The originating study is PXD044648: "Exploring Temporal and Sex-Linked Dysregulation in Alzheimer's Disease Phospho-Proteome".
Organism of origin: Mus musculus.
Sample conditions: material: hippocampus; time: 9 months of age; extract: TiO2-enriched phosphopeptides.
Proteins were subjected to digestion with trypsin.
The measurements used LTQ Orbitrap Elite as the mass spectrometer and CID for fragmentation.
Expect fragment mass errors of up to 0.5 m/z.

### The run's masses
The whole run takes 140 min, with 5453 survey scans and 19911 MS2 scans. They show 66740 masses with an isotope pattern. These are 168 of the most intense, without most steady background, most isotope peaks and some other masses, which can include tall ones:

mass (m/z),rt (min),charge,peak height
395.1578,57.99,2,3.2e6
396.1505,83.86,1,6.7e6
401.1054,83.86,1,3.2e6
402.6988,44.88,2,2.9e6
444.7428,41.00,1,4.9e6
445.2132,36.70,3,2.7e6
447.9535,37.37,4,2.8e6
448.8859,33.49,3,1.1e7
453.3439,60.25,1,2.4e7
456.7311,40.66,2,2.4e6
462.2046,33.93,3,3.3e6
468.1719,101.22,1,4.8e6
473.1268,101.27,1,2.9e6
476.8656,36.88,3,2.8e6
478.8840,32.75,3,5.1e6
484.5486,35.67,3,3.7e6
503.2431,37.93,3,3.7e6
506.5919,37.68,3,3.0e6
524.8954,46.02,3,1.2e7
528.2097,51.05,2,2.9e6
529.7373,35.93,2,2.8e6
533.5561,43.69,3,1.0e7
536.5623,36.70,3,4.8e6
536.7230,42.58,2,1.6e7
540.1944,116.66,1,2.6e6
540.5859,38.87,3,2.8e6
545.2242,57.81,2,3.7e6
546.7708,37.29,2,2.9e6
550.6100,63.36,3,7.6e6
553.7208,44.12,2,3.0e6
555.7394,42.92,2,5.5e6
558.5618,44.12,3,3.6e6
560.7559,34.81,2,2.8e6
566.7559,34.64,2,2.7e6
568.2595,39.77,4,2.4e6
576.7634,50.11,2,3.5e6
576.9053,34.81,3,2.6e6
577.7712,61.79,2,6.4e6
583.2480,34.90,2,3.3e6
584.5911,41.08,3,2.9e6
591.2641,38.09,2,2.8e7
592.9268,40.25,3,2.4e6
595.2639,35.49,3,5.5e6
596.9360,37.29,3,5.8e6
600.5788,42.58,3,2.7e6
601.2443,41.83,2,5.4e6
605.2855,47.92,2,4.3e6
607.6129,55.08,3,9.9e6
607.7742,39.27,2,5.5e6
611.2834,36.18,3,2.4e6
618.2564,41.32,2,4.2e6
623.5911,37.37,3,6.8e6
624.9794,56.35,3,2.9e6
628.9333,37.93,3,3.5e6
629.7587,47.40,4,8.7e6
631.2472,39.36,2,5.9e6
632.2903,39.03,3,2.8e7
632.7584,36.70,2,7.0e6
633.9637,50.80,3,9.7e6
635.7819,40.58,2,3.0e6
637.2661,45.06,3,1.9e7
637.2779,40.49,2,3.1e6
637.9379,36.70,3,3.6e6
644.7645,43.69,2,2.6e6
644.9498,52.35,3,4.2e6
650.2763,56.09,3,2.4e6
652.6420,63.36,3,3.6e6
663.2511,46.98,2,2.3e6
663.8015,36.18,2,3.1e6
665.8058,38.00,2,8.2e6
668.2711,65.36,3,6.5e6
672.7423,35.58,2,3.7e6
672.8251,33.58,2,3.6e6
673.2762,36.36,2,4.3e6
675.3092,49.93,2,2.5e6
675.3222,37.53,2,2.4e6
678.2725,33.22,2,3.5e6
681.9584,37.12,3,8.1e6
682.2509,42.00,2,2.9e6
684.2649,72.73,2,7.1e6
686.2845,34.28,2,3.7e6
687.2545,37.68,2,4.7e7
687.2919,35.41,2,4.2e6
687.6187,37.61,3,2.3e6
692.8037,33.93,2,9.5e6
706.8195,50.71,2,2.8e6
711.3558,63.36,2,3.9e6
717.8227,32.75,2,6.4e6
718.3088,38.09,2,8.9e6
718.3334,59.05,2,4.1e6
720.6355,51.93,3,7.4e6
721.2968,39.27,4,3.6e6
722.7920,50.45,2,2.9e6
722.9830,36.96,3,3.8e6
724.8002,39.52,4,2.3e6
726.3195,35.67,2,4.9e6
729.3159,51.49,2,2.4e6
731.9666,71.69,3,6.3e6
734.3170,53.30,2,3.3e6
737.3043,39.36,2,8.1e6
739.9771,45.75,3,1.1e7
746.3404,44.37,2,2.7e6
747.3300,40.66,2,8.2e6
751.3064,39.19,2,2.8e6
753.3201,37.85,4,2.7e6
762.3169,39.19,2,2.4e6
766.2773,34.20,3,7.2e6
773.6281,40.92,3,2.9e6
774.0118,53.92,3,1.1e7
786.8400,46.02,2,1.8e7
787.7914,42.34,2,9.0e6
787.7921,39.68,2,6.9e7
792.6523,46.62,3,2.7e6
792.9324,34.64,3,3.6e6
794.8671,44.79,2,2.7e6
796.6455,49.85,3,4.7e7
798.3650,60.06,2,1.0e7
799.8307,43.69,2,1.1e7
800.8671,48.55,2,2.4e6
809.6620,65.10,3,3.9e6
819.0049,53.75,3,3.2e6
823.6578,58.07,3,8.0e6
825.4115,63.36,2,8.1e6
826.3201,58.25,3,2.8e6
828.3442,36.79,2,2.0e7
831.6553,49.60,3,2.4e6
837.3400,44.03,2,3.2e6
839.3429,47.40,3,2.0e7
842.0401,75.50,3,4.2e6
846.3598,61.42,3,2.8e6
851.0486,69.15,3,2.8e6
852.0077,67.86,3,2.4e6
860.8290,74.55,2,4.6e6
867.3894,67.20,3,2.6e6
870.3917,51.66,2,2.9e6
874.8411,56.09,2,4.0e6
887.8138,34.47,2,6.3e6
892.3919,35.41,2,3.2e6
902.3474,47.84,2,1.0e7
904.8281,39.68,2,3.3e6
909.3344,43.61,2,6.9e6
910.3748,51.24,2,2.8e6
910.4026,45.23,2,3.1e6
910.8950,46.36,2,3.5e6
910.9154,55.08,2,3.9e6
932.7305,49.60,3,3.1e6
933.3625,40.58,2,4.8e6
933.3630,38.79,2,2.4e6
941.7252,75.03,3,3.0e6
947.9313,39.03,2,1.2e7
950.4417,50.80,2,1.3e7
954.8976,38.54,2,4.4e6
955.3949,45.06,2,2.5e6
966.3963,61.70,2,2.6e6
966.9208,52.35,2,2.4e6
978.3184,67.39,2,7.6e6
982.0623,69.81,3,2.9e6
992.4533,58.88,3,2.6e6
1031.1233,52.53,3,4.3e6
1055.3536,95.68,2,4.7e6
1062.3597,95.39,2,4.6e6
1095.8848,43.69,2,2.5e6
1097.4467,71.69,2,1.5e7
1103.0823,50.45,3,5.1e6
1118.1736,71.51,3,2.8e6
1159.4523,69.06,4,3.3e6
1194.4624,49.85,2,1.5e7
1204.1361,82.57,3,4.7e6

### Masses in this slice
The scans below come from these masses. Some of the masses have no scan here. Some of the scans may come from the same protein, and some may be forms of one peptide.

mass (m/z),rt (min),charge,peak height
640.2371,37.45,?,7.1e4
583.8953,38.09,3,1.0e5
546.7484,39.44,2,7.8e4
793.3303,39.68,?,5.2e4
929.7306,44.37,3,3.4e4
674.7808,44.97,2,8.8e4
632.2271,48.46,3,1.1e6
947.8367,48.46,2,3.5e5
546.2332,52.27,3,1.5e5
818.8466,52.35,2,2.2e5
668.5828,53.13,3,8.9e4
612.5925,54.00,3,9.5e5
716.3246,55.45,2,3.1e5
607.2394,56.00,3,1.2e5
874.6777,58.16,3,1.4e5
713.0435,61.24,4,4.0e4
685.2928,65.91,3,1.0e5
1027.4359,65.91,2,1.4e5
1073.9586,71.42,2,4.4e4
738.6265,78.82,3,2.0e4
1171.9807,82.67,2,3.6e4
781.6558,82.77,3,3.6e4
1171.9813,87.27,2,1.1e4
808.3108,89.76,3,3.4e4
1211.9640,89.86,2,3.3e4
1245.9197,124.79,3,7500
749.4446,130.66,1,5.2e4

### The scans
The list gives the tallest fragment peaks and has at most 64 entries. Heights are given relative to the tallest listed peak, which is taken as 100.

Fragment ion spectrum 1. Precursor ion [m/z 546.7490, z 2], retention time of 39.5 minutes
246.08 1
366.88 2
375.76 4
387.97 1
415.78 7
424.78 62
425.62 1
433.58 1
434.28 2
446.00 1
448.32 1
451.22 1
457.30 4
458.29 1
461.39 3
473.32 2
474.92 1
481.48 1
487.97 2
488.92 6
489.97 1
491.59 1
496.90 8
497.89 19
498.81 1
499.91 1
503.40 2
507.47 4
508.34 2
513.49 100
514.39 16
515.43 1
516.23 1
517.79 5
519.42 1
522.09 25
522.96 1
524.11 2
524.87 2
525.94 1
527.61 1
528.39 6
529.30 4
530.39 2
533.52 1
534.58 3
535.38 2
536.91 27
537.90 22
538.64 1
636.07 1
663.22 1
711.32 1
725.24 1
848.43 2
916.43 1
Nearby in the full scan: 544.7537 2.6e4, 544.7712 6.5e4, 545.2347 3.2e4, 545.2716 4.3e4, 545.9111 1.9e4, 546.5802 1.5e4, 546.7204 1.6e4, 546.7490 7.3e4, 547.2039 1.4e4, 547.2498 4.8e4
Suggested sequence: FPHSS(+79.97)PNVK - moderate, 75%; else FPHS(+79.97)SPNVK - very low, 25%
Protein: Diacylglycerol kinase beta (Dgkb, Q6NS52)
Ion assignments (first sequence): y7^2 or b8-H3PO4^2 (424.78), y4 (457.30), y4 iso1 (458.29), p-H3PO4^2 (497.89)

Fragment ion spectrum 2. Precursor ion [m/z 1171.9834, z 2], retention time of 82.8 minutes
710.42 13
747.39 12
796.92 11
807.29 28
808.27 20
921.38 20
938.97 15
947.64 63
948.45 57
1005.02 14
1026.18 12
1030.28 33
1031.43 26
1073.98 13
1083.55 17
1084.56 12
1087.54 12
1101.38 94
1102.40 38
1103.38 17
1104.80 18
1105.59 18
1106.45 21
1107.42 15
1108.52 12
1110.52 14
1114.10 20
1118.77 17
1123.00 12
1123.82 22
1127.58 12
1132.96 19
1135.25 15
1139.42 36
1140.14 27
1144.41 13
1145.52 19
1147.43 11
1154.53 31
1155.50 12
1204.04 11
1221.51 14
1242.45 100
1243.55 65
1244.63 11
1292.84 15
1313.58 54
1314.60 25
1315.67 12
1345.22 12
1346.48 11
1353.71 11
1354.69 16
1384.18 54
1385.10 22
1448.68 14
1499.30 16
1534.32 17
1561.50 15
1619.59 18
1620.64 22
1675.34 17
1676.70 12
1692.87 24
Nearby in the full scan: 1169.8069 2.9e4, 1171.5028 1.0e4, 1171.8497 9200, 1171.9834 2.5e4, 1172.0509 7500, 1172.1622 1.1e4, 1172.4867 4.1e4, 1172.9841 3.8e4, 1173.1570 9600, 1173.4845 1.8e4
Suggested sequence: EPAEGNESSEAPS(+79.97)PVNAMNSFV - low, 60%
Protein: Neuronal cell adhesion molecule (Nrcam, Q810U4), if the peptide is right
Ion assignments: b10 (1030.28), b10 iso1 (1031.43), b11 (1101.38), b11 iso1 (1102.40), p-H3PO4^2 (1123.00), y11-H3PO4 (1144.41), y10 (1145.52), y11 (1242.45), y11 iso1 (1243.55), y12 (1313.58), y12 iso1 (1314.60), b15 (1561.50)

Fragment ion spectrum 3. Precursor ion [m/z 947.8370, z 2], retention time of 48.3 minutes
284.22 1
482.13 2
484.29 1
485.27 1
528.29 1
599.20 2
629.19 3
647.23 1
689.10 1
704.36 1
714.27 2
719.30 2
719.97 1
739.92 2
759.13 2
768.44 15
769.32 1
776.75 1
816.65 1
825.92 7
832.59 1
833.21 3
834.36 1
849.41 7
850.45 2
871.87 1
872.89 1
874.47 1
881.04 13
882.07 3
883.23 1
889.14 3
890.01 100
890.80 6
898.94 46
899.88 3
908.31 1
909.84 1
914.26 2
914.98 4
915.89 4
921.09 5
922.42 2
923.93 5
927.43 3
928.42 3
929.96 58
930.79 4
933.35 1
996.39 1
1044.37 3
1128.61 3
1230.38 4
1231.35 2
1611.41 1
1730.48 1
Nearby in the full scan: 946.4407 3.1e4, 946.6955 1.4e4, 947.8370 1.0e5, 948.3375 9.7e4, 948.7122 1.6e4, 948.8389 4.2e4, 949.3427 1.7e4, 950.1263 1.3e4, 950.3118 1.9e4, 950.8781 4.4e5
Suggested sequence: EDDGTFGEYS(+79.97)DAEDHK - very high, 98%
Protein: Neuronal cell adhesion molecule (Nrcam, Q810U4)
Ion assignments: y5 (599.20), y6 (714.27), y13-H3PO4^2 (719.30), y13-H2O^2 (759.13), y13^2 (768.44), b8-H2O (833.21), b8-H2O iso1 (834.36), y7 (881.04), y7 iso1 (882.07), p-H3PO4^2 (898.94), y8 (1044.37), y10 (1230.38), y10 iso1 (1231.35), b14 (1611.41)

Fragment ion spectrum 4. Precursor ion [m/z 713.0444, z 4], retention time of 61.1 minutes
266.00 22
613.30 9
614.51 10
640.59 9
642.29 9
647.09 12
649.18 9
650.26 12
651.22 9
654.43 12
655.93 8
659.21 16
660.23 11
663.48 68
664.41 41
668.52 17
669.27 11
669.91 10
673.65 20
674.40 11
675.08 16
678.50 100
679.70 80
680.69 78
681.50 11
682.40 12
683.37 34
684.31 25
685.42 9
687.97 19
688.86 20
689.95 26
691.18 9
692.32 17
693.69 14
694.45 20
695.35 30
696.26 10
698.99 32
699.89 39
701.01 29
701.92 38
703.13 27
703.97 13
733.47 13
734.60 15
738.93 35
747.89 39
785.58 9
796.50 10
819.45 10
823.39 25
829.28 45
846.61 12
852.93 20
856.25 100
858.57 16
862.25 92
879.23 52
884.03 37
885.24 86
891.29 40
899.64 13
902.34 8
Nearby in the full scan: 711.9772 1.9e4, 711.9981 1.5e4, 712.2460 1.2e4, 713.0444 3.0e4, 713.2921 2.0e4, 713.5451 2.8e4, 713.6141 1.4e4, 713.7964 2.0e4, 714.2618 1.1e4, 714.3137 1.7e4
Suggested sequence: SRTLSQS(+79.97)SES(+79.97)GTLPSGPPGHTMEVSC(+57.02) - very low, 15%; else SRTLSQSS(+79.97)ES(+79.97)GTLPSGPPGHTMEVSC(+57.02) - very low, 10%; else SRTLS(+79.97)QSSES(+79.97)GTLPSGPPGHTMEVSC(+57.02) - very low, 10%; else SRTLSQS(+79.97)S(+79.97)ESGTLPSGPPGHTMEVSC(+57.02) - very low, 5%
Protein: Protein NDRG2 (Ndrg2, Q9QYG0), if the peptide is right
Ion assignments (first sequence): y2 (266.00), b12-H3PO4^2 (642.29), y13^2 (678.50), p-H3PO4^4 (688.86), b13-H3PO4^2 (698.99), b13^2 (747.89), y15^2 (785.58), b14^2 (796.50), b16-H3PO4^2 (819.45), b23^3 or b8-H3PO4 (829.28), b24^3 (862.25), b25^3 (891.29), y8-H2O (902.34)

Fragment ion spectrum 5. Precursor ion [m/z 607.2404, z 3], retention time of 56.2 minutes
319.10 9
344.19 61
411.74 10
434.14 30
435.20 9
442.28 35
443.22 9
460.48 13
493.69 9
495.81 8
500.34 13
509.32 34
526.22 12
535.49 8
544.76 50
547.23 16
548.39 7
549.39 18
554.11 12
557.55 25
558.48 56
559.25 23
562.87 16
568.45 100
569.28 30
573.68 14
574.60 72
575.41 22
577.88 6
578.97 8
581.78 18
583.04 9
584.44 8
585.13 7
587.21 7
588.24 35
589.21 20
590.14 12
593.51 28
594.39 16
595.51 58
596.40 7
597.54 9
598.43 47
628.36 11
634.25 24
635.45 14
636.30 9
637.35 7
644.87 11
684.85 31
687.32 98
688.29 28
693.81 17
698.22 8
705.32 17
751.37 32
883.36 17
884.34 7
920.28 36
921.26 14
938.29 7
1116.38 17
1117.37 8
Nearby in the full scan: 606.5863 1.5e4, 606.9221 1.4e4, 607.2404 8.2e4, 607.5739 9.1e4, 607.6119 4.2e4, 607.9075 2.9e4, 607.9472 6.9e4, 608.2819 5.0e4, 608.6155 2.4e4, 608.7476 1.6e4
Suggested sequence: S(+79.97)RTASLT(+79.97)S(+79.97)AASIDGSR - low, 40%; else SRTAS(+79.97)LT(+79.97)S(+79.97)AASIDGSR - very low, 20%; else SRT(+79.97)ASLT(+79.97)S(+79.97)AASIDGSR - very low, 15%; else S(+79.97)RTAS(+79.97)LTS(+79.97)AASIDGSR - very low, 5%
Protein: Protein NDRG2 (Ndrg2, Q9QYG0), if the peptide is right
Ion assignments (first sequence): y3 (319.10), y4 (434.14), y4 iso1 (435.20), b9-H3PO4^2 (509.32), b10-H3PO4^2 (544.76), y5 (547.23), y5 iso1 (548.39), b9^2 (558.48), y10^2 (562.87), p-H3PO4^3 (574.60), b5 (583.04), b11-H3PO4^2 (588.24), b6-H3PO4 (598.43), b11-H2O^2 (628.36), y6 (634.25), b12-H3PO4^2 (644.87), b12-H2O^2 (684.85), b12^2 (693.81), y13^2 (698.22), y7 (705.32), b13^2 (751.37)

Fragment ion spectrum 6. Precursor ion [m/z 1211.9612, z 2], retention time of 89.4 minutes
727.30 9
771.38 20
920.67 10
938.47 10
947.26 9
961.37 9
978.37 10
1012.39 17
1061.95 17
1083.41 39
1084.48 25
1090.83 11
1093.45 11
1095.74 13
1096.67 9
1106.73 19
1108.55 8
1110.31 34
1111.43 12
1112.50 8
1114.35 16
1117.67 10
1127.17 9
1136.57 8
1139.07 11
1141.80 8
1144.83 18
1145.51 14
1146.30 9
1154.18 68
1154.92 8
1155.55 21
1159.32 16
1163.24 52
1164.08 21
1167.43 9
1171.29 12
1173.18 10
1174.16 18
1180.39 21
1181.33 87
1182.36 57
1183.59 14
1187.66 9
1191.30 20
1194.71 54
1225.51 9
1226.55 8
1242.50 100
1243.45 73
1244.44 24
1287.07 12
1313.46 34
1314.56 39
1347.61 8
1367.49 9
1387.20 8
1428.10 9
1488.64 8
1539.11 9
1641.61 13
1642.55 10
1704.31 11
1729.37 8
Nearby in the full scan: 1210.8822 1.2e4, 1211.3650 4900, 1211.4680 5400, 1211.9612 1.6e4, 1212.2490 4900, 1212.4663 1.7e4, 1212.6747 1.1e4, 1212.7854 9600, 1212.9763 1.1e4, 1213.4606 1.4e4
Suggested sequence: EPAEGNES(+79.97)SEAPS(+79.97)PVNAMNSFV - low, 60%; else EPAEGNESS(+79.97)EAPS(+79.97)PVNAMNSFV - very low, 25%
Protein: Neuronal cell adhesion molecule (Nrcam, Q810U4)
Ion assignments (first sequence): b7 (727.30), y9-NH3 (961.37), y9 (978.37), b10-H3PO4 (1012.39), b11-H3PO4 (1083.41), b11-H3PO4 iso1 (1084.48), b10 (1110.31), b10 iso1 (1111.43), y10 (1145.51), p-H3PO4^2 (1163.24), b12-H3PO4 (1180.39), b11 (1181.33), b11 iso1 (1182.36), y11-NH3 (1225.51), y11-NH3 iso1 (1226.55), y11 (1242.50), y11 iso1 (1243.45), y12 (1313.46), b15 (1641.61), b15 iso1 (1642.55)

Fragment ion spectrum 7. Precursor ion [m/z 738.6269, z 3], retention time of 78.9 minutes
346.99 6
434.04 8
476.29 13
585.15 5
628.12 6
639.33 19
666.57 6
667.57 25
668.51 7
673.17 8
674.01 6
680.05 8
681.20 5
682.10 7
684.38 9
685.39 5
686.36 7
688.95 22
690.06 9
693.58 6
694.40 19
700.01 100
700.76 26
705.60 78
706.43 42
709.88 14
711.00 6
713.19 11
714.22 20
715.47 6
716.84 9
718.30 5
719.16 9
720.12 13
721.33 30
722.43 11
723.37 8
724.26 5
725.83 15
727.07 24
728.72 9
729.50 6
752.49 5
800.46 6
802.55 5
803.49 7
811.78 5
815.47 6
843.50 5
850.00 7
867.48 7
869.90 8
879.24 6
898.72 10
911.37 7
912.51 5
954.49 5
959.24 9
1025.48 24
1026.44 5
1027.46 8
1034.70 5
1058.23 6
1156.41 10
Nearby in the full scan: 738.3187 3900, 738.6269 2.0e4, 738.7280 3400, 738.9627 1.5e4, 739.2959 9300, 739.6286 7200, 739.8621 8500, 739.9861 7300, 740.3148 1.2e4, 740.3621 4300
Suggested sequence: DS(+79.97)SSQENMVEDC(+57.02)LYETVK - low, 40%; else DSS(+79.97)SQENMVEDC(+57.02)LYETVK - very low, 35%; else DSSS(+79.97)QENMVEDC(+57.02)LYETVK - very low, 25%
Protein: Phosphoprotein associated with glycosphingolipid-enriched microdomains 1 (Pag1, Q3U1F9)
Ion assignments (first sequence): y4 (476.29), b5 (585.15), y5 (639.33), p-H3PO4^3 (705.60), b6 (714.22), y6 (752.49), y13^2 (815.47), b14^2 (869.90), b8 (959.24), b17-H2O^2 (1025.48), y8 (1027.46), b9 (1058.23), y9 (1156.41)

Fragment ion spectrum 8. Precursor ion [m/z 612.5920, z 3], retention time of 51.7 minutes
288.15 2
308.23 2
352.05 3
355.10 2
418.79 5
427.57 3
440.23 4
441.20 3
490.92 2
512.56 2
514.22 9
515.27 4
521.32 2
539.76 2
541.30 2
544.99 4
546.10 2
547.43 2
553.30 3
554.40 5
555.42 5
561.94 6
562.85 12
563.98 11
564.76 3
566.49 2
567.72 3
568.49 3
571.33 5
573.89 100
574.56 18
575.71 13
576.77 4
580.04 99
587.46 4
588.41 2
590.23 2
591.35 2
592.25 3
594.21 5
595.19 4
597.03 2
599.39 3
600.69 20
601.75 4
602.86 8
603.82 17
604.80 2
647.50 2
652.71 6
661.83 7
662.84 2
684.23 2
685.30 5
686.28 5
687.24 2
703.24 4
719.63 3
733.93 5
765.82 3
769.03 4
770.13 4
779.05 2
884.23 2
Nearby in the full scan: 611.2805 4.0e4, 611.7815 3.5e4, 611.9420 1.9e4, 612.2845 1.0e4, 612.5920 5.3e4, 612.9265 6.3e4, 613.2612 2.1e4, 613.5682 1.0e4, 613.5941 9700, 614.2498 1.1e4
Suggested sequence: S(+79.97)PSPPPDGS(+79.97)PAATPEIR - low, 55%; else SPS(+79.97)PPPDGS(+79.97)PAATPEIR - low, 40%
Protein: Myc box-dependent-interacting protein 1 (Bin1, O08539)
Ion assignments (first sequence): y2 (288.15), b3 (352.05), y4 (514.22), y4 iso1 (515.27), p-H3PO4^3 (580.04)

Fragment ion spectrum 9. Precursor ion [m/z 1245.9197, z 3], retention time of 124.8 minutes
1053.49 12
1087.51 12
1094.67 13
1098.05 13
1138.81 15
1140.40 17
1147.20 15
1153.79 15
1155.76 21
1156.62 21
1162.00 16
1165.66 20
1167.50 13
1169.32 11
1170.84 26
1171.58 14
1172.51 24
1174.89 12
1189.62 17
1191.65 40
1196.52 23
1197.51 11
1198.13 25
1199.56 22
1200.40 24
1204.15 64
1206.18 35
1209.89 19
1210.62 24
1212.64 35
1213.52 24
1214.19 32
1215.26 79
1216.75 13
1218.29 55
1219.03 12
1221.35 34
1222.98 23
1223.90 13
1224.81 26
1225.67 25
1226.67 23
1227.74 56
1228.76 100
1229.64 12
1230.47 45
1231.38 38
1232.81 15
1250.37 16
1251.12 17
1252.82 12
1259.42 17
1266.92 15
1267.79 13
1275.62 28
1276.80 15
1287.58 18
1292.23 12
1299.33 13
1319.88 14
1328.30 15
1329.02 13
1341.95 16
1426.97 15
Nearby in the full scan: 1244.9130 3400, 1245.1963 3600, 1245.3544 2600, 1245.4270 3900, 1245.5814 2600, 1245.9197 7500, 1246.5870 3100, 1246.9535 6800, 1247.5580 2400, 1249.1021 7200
Suggested sequence: unidentified

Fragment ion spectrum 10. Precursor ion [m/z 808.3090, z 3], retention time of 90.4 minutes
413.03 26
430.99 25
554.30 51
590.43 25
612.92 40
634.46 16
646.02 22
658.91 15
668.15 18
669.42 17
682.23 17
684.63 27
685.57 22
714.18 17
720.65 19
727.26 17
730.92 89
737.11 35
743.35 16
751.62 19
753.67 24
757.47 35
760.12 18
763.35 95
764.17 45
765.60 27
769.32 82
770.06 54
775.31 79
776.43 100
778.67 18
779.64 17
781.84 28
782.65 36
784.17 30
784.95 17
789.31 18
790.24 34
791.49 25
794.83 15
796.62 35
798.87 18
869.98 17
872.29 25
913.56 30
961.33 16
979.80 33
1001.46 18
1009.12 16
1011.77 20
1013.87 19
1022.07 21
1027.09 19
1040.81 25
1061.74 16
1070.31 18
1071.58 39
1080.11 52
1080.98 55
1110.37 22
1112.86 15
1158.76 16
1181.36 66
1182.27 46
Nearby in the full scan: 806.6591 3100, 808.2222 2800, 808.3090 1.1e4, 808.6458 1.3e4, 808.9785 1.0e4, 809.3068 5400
Suggested sequence: EPAEGNESS(+79.97)EAPS(+79.97)PVNAMNSFV - very low, 25%; else EPAEGNES(+79.97)SEAPS(+79.97)PVNAMNSFV - very low, 25%; else EPAEGNES(+79.97)SEAPSPVNAMNS(+79.97)FV - very low, 5%
Protein: Neuronal cell adhesion molecule (Nrcam, Q810U4), if the peptide is right
Ion assignments (first sequence): y6 (668.15), b7 (727.26), p-H3PO4^3 (775.31), y7 (782.65), b18^2 (979.80), b20^2 (1080.11), b10 (1110.37), b11 (1181.36), b11 iso1 (1182.27)

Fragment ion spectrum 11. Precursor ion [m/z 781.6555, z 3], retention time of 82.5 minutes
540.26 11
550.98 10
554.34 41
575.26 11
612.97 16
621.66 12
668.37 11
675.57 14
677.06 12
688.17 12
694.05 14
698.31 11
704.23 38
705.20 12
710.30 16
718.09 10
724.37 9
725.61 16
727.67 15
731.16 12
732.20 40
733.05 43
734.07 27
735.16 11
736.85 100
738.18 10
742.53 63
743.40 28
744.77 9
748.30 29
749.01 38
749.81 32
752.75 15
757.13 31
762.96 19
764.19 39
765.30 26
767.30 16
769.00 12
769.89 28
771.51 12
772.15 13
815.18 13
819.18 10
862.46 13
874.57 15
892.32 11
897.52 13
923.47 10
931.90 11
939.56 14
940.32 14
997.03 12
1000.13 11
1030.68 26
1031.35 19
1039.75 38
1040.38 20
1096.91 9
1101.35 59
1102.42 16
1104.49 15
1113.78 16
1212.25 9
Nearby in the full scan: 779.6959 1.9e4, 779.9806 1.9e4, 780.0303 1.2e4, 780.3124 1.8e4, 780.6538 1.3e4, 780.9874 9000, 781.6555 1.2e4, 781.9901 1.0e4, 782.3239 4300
Suggested sequence: EPAEGNESSEAPSPVNAMNS(+79.97)FV - low, 55%; else EPAEGNESSEAPS(+79.97)PVNAMNSFV - very low, 35%
Protein: Neuronal cell adhesion molecule (Nrcam, Q810U4)
Ion assignments (first sequence): y5 (677.06), y6 (748.30), p-H3PO4^3 (749.01), y7 (862.46), b20^2 (1039.75), b11 (1101.35), b11 iso1 (1102.42), b21^2 (1113.78)

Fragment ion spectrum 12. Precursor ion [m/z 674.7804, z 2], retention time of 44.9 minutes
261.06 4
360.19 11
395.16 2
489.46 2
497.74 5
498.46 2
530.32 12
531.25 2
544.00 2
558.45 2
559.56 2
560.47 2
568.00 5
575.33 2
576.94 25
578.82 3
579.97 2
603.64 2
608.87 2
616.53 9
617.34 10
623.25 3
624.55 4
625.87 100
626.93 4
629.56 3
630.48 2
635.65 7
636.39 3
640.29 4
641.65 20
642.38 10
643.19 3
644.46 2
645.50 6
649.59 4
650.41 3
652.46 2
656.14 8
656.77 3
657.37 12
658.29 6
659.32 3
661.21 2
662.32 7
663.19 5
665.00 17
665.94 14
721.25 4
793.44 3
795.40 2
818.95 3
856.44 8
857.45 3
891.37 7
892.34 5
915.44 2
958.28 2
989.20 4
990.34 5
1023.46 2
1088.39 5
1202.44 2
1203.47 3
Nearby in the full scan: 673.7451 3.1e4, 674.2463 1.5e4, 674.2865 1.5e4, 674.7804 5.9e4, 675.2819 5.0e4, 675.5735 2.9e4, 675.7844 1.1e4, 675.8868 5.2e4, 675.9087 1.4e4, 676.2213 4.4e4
Suggested sequence: TGS(+79.97)S(+79.97)PTQGIVNK - high, 90%; else T(+79.97)GSS(+79.97)PTQGIVNK - very low, 10%
Protein: C-Jun-amino-terminal kinase-interacting protein 3 (Mapk8ip3, Q9ESN9)
Ion assignments (first sequence): y2 (261.06), y3 (360.19), b4-H3PO4 (395.16), y5 (530.32), y5 iso1 (531.25), p-H3PO4^2 (625.87), b7-H3PO4 (721.25), y8 (856.44), y8 iso1 (857.45), b9-H3PO4 (891.37), b9-H3PO4 iso1 (892.34), b10-H3PO4 (990.34), y9 (1023.46), b10 (1088.39), b11 (1202.44)

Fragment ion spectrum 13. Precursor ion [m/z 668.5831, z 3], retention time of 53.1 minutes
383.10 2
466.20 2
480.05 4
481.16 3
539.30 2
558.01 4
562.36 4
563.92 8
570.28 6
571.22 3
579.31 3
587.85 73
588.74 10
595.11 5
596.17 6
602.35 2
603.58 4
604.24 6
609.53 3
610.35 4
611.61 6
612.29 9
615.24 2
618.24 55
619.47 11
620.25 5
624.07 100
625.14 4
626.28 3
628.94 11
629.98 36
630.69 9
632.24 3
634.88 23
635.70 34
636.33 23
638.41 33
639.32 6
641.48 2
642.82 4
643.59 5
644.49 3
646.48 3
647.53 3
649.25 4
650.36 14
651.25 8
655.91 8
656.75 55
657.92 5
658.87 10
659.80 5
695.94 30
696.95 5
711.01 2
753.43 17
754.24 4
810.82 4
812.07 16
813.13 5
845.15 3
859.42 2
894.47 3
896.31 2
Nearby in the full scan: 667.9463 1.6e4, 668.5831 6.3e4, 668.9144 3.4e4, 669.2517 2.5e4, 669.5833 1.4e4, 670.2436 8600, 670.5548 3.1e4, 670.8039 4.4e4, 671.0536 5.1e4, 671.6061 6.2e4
Suggested sequence: ESS(+79.97)DDDTPFHGSNC(+57.02)LDK - moderate, 70%; else ES(+79.97)SDDDTPFHGSNC(+57.02)LDK - very low, 25%
Protein: DENN domain containing 4A (Dennd4a, E9Q8V6)
Ion assignments (first sequence): y10^2 (587.85), b11^2 (634.88), p-H3PO4^3 (635.70), y11^2 (638.41), y5 (649.25), y12^2 (695.94), y13^2 (753.43), b7-H2O (812.07), b7-H2O iso1 (813.13)

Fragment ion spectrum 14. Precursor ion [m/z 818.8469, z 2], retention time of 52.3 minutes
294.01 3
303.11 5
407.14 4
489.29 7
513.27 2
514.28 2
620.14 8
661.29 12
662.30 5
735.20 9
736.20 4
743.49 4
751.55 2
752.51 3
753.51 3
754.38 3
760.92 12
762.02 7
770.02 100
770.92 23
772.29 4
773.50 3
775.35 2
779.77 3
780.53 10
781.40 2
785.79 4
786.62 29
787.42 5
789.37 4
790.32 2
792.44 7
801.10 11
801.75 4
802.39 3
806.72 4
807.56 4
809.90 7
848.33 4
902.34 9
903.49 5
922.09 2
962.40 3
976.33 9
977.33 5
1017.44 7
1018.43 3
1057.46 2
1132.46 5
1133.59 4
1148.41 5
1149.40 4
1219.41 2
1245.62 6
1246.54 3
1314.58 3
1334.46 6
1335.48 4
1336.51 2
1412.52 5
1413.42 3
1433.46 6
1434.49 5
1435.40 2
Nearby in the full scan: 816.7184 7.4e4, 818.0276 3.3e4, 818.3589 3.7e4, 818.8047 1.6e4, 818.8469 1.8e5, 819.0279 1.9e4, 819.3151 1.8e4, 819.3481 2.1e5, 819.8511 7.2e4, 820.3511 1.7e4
Suggested sequence: SHS(+79.97)LDDLQGDADVGK - high, 95%
Protein: SAM and SH3 domain-containing protein 1 (Sash1, P59808)
Ion assignments: b3-H3PO4 (294.01), y3 (303.11), b4-H3PO4 (407.14), y5 (489.29), b5 (620.14), y7 (661.29), y7 iso1 (662.30), b6 (735.20), b6 iso1 (736.20), p-H3PO4^2 (770.02), y8-NH3 (772.29), y14^2 (775.35), y8 (789.37), y8 iso1 (790.32), p-H2O^2 (809.90), b7 (848.33), y9 (902.34), y9 iso1 (903.49), b8 (976.33), b8 iso1 (977.33), y10 (1017.44), y10 iso1 (1018.43), y11 (1132.46), y11 iso1 (1133.59), b10 (1148.41), b10 iso1 (1149.40), b11 (1219.41), y12 (1245.62), y12 iso1 (1246.54), y13-H3PO4 (1314.58), b12 (1334.46), y13 (1412.52), y13 iso1 (1413.42), b13 (1433.46), b13 iso1 (1434.49)

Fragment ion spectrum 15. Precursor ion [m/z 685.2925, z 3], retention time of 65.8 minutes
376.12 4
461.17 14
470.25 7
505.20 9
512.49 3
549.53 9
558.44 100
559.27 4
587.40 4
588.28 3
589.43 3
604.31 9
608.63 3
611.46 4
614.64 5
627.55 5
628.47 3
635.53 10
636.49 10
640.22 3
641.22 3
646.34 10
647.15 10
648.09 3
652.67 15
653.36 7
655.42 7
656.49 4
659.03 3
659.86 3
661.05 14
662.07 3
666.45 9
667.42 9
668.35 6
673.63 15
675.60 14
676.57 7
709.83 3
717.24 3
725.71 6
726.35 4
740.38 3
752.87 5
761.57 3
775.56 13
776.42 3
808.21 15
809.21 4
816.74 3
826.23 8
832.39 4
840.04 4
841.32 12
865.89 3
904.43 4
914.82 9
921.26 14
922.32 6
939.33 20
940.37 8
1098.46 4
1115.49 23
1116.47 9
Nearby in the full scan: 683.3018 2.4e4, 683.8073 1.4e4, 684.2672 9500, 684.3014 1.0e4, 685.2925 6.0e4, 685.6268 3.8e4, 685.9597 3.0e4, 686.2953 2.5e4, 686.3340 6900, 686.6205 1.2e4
Suggested sequence: QNS(+79.97)EEASLPGEDIVEDNK - very high, 98%
Protein: Potassium voltage-gated channel subfamily KQT member 2 (Kcnq2, Q9Z351)
Ion assignments: y3 (376.12), y4 (505.20), y10^2 (558.44), y5 (604.31), a5 (640.22), b6-H3PO4 (641.22), p-H3PO4^3 (652.67), b14^2 (775.56), b7-H2O (808.21), b7 (826.23), y7 (832.39), b8-H3PO4 (841.32), b8-H2O (921.26), b8 (939.33), b8 iso1 (940.37), y10 (1115.49), y10 iso1 (1116.47)

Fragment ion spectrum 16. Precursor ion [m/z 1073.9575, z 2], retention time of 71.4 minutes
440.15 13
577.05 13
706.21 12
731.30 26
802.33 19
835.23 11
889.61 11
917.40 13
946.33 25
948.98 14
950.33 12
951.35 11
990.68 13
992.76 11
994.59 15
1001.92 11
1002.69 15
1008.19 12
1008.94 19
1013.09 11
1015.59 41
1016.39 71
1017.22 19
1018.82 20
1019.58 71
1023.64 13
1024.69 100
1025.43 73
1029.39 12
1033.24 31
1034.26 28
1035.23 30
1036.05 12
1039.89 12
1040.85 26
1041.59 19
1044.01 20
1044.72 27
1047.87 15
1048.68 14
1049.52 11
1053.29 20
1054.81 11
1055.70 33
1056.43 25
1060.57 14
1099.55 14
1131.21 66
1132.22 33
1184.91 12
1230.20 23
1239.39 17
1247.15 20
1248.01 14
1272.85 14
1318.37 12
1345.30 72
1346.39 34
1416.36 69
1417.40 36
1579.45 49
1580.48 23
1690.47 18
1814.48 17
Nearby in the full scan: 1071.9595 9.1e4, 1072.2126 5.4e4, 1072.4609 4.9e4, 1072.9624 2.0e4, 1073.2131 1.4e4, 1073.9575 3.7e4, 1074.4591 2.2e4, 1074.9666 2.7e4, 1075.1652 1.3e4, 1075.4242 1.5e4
Suggested sequence: AALLAQYADVT(+79.97)DEEDEADK - very high, 99%
Protein: Coiled-coil domain-containing protein 43 (Ccdc43, Q9CR29)
Ion assignments: b5 (440.15), y5 (577.05), y6 (706.21), b7 (731.30), b8 (802.33), y7 (835.23), y15^2 (889.61), b9 (917.40), y16^2 (946.33), y8 (950.33), y17^2 (1002.69), b10 (1016.39), b10 iso1 (1017.22), p-H3PO4^2 (1024.69), y9-H3PO4 (1033.24), b11-H3PO4 (1099.55), y9 (1131.21), y9 iso1 (1132.22), y10 (1230.20), y12-H3PO4 (1318.37), y11 (1345.30), y11 iso1 (1346.39), y12 (1416.36), y12 iso1 (1417.40), y13 (1579.45), y13 iso1 (1580.48), y14-NH3 (1690.47), b16 (1814.48)

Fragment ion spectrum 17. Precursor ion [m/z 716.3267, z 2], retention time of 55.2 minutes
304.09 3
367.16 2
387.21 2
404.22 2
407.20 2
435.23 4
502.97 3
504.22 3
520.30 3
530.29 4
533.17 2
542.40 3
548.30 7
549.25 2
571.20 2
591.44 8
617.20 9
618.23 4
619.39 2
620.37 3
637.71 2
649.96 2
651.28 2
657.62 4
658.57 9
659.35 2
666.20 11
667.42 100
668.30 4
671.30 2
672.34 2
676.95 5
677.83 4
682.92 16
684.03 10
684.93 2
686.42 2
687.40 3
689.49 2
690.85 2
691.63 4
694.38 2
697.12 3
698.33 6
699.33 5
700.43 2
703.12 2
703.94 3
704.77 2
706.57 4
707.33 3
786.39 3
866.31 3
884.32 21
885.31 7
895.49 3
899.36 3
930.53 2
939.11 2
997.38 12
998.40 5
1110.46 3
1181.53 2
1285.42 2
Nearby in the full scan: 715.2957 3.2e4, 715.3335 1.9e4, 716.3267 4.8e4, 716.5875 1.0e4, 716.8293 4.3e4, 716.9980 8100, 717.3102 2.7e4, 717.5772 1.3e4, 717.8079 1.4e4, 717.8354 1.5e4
Suggested sequence: YSALLS(+79.97)PSEQEK - high, 95%
Protein: Arf-GAP with coiled-coil, ANK repeat and PH domain-containing protein 2 (Acap2, Q6ZQK5)
Ion assignments: b3-H2O (304.09), y3 (404.22), a4 (407.20), b4 (435.23), a5 (520.30), b5-H2O (530.29), y10-H3PO4^2 (542.40), b5 (548.30), b5 iso1 (549.25), y10^2 (591.44), b6-H3PO4 (617.20), b6-H3PO4 iso1 (618.23), y5 (620.37), p-H3PO4^2 (667.42), a6 (687.40), y7-H3PO4 (786.39), y7-H2O (866.31), y7 (884.32), y7 iso1 (885.31), b9-H3PO4 (930.53), y8 (997.38), y8 iso1 (998.40), y9 (1110.46)

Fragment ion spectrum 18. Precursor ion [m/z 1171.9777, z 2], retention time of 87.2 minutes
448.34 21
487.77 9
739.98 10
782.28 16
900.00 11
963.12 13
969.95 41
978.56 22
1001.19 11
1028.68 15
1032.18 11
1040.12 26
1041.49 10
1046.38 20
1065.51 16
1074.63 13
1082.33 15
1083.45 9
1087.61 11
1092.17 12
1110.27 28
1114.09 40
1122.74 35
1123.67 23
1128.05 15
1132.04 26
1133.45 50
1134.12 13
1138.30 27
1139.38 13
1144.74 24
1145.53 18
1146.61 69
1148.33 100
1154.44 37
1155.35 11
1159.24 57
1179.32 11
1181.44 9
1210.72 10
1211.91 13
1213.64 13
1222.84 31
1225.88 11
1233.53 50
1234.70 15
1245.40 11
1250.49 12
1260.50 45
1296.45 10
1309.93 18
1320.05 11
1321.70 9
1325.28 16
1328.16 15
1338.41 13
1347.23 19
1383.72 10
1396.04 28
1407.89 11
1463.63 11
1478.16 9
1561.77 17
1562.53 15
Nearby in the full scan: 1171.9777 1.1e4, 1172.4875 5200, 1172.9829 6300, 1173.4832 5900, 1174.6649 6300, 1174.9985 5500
Suggested sequence: EPAEGNES(+79.97)SEAPSPVNAMNSFV - low, 50%; else EPAEGNESS(+79.97)EAPSPVNAMNSFV - very low, 10%
Protein: Neuronal cell adhesion molecule (Nrcam, Q810U4), if the peptide is right
Ion assignments (first sequence): y7 (782.28), y9 (978.56), y10 (1065.51), a10 (1082.33), b10 (1110.27), p-H3PO4^2 (1122.74), b11 (1181.44), y12 (1233.53), y12 iso1 (1234.70), b12-H2O (1260.50), b15-H3PO4 (1463.63), b15 (1561.77)

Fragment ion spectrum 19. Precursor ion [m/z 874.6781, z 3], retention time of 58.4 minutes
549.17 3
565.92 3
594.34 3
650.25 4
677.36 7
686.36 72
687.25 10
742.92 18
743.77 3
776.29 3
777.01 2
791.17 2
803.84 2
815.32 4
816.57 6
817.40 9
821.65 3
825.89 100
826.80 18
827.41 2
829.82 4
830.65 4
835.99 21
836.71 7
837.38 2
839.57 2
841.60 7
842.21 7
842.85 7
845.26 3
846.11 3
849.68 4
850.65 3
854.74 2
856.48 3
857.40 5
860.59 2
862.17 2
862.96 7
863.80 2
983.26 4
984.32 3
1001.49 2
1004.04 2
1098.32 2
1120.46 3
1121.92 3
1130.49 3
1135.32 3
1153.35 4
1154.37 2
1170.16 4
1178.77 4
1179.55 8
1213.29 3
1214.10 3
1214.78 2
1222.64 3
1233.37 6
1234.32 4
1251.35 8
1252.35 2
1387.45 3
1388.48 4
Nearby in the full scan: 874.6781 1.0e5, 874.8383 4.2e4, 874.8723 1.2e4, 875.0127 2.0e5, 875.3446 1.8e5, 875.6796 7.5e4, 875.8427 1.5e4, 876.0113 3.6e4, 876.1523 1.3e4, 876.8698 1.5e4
Suggested sequence: TLSQS(+79.97)SES(+79.97)GTLPSGPPGHTM(+15.99)EVSC(+57.02) - very low, 20%; else TLSQSS(+79.97)ES(+79.97)GTLPSGPPGHTM(+15.99)EVSC(+57.02) - very low, 20%; else TLSQS(+79.97)S(+79.97)ESGTLPSGPPGHTM(+15.99)EVSC(+57.02) - very low, 10%; else TLS(+79.97)QSSES(+79.97)GTLPSGPPGHTM(+15.99)EVSC(+57.02) - very low, 10%
Protein: Protein NDRG2 (Ndrg2, Q9QYG0), if the peptide is right
Ion assignments (first sequence): y13^2 (686.36), y14^2 (742.92), y17-H3PO4^2 (856.48), y10 (1130.49), b23^2 (1222.64), b11 (1251.35), b11 iso1 (1252.35)

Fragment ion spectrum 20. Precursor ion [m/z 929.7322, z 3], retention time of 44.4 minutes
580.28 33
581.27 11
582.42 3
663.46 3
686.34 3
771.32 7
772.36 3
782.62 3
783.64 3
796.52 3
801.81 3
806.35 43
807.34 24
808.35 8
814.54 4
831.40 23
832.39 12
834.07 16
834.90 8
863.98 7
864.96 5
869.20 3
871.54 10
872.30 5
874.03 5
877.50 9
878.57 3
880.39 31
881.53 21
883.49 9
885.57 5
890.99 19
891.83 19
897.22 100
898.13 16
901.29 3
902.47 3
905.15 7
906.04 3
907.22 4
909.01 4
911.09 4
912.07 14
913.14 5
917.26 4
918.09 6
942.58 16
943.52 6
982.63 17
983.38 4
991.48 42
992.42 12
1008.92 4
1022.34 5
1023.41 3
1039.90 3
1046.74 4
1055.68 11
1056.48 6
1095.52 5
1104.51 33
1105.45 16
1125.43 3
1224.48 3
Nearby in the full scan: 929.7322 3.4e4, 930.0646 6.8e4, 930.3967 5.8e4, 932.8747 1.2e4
Suggested sequence: SAEPTREPGAEAES(+79.97)GSESEPEPGPGPR - low, 45%; else SAEPTREPGAEAESGS(+79.97)ESEPEPGPGPR - low, 40%
Protein: Protein unc-119 homolog A (Unc119, Q9Z2R6)
Ion assignments (first sequence): y6 (580.28), y6 iso1 (581.27), b13^2 (663.46), b7 (771.32), b7 iso1 (772.36), y8 (806.35), y8 iso1 (807.34), y24^3 or b17-H3PO4^2 (834.07), b17^2 (883.49), p-H3PO4^3 (897.22), b19-H3PO4^2 (942.58), b19-H2O^2 (982.63), b19^2 (991.48), y20^2 (1008.92), b20^2 (1039.90), b21-H3PO4^2 (1055.68), b21^2 (1104.51), b11 (1125.43)

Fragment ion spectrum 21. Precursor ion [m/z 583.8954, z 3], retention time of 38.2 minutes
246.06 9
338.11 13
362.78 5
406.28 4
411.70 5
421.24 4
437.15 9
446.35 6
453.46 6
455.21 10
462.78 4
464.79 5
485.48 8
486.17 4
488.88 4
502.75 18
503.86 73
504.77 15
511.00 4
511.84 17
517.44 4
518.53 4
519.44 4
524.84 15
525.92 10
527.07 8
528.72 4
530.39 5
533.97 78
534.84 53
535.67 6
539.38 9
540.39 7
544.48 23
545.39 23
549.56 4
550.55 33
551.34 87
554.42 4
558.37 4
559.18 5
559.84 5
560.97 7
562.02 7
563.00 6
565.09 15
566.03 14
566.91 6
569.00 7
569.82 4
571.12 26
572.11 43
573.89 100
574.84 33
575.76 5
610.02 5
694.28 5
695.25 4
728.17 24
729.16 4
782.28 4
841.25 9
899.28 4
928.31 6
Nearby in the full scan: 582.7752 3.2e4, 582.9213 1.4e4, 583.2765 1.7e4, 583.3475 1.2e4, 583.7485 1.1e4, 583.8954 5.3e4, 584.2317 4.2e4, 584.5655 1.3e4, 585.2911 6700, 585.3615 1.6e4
Suggested sequence: RS(+79.97)PSADQSLDDS(+79.97)PSK - low, 50%; else RSPS(+79.97)ADQSLDDS(+79.97)PSK - very low, 30%; else RS(+79.97)PSADQSLDDSPS(+79.97)K - very low, 5%
Protein: Potassium voltage-gated channel subfamily KQT member 2 (Kcnq2, Q9Z351)
Ion assignments (first sequence): b7-H3PO4^2 (362.78), b8-H3PO4^2 (406.28), b7^2 (411.70), b8^2 (455.21), b9-H3PO4^2 (462.78), y8^2 (464.79), b9-H2O^2 (502.75), b9^2 (511.84), y9^2 (528.72), p-H3PO4^3 (551.34), b6 (694.28), y6 (728.17), y6 iso1 (729.16), y7 (841.25), y8 (928.31)

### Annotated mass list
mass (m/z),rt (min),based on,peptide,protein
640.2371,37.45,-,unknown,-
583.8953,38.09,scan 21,RS(+79.97)PSADQSLDDS(+79.97)PSK (site uncertain),Kcnq2
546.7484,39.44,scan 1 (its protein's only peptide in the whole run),FPHSS(+79.97)PNVK (site uncertain),Dgkb (rests on one peptide)
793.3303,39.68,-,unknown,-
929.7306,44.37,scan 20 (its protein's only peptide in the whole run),SAEPTREPGAEAES(+79.97)GSESEPEPGPGPR (site uncertain),Unc119 (rests on one peptide)
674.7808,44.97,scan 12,TGS(+79.97)S(+79.97)PTQGIVNK (site uncertain),Mapk8ip3
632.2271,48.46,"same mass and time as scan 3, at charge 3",EDDGTFGEYS(+79.97)DAEDHK,Nrcam
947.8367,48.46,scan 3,EDDGTFGEYS(+79.97)DAEDHK,Nrcam
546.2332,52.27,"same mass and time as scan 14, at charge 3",SHS(+79.97)LDDLQGDADVGK,Sash1
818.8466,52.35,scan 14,SHS(+79.97)LDDLQGDADVGK,Sash1
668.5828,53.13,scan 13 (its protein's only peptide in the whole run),ESS(+79.97)DDDTPFHGSNC(+57.02)LDK (site uncertain),Dennd4a (rests on one peptide)
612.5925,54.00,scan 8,S(+79.97)PSPPPDGS(+79.97)PAATPEIR (site uncertain),Bin1
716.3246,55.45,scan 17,YSALLS(+79.97)PSEQEK,Acap2
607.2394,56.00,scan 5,S(+79.97)RTASLT(+79.97)S(+79.97)AASIDGSR (only a guess),"Ndrg2, if the peptide is right"
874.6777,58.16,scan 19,TLSQS(+79.97)SES(+79.97)GTLPSGPPGHTM(+15.99)EVSC(+57.02) (only a guess),"Ndrg2, if the peptide is right"
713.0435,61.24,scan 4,SRTLSQS(+79.97)SES(+79.97)GTLPSGPPGHTMEVSC(+57.02) (only a guess),"Ndrg2, if the peptide is right"
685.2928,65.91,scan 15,QNS(+79.97)EEASLPGEDIVEDNK,Kcnq2
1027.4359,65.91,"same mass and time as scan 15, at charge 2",QNS(+79.97)EEASLPGEDIVEDNK,Kcnq2
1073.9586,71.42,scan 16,AALLAQYADVT(+79.97)DEEDEADK,Ccdc43
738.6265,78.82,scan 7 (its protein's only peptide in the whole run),DS(+79.97)SSQENMVEDC(+57.02)LYETVK (site uncertain),Pag1 (rests on one peptide)
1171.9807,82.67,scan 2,EPAEGNESSEAPS(+79.97)PVNAMNSFV (uncertain),"Nrcam, if the peptide is right"
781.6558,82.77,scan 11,EPAEGNESSEAPSPVNAMNS(+79.97)FV (site uncertain),Nrcam
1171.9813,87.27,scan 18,EPAEGNES(+79.97)SEAPSPVNAMNSFV (only a guess),"Nrcam, if the peptide is right"
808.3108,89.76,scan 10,EPAEGNESS(+79.97)EAPS(+79.97)PVNAMNSFV (only a guess),"Nrcam, if the peptide is right"
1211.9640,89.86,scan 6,EPAEGNES(+79.97)SEAPS(+79.97)PVNAMNSFV (site uncertain),Nrcam
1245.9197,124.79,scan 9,unknown,-
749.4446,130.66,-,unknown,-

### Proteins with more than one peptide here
- Scans 3, 6 and 11: 2 peptides of Neuronal cell adhesion molecule (Nrcam, Q810U4). These scans cover residues 1169-1184 and 1235-1256 of its 1256 residues. Scans 2, 10 and 18 may belong here too.
- Scans 15 and 21: 2 peptides of Potassium voltage-gated channel subfamily KQT member 2 (Kcnq2, Q9Z351). These scans cover residues 437-451 and 477-494 of its 759 residues.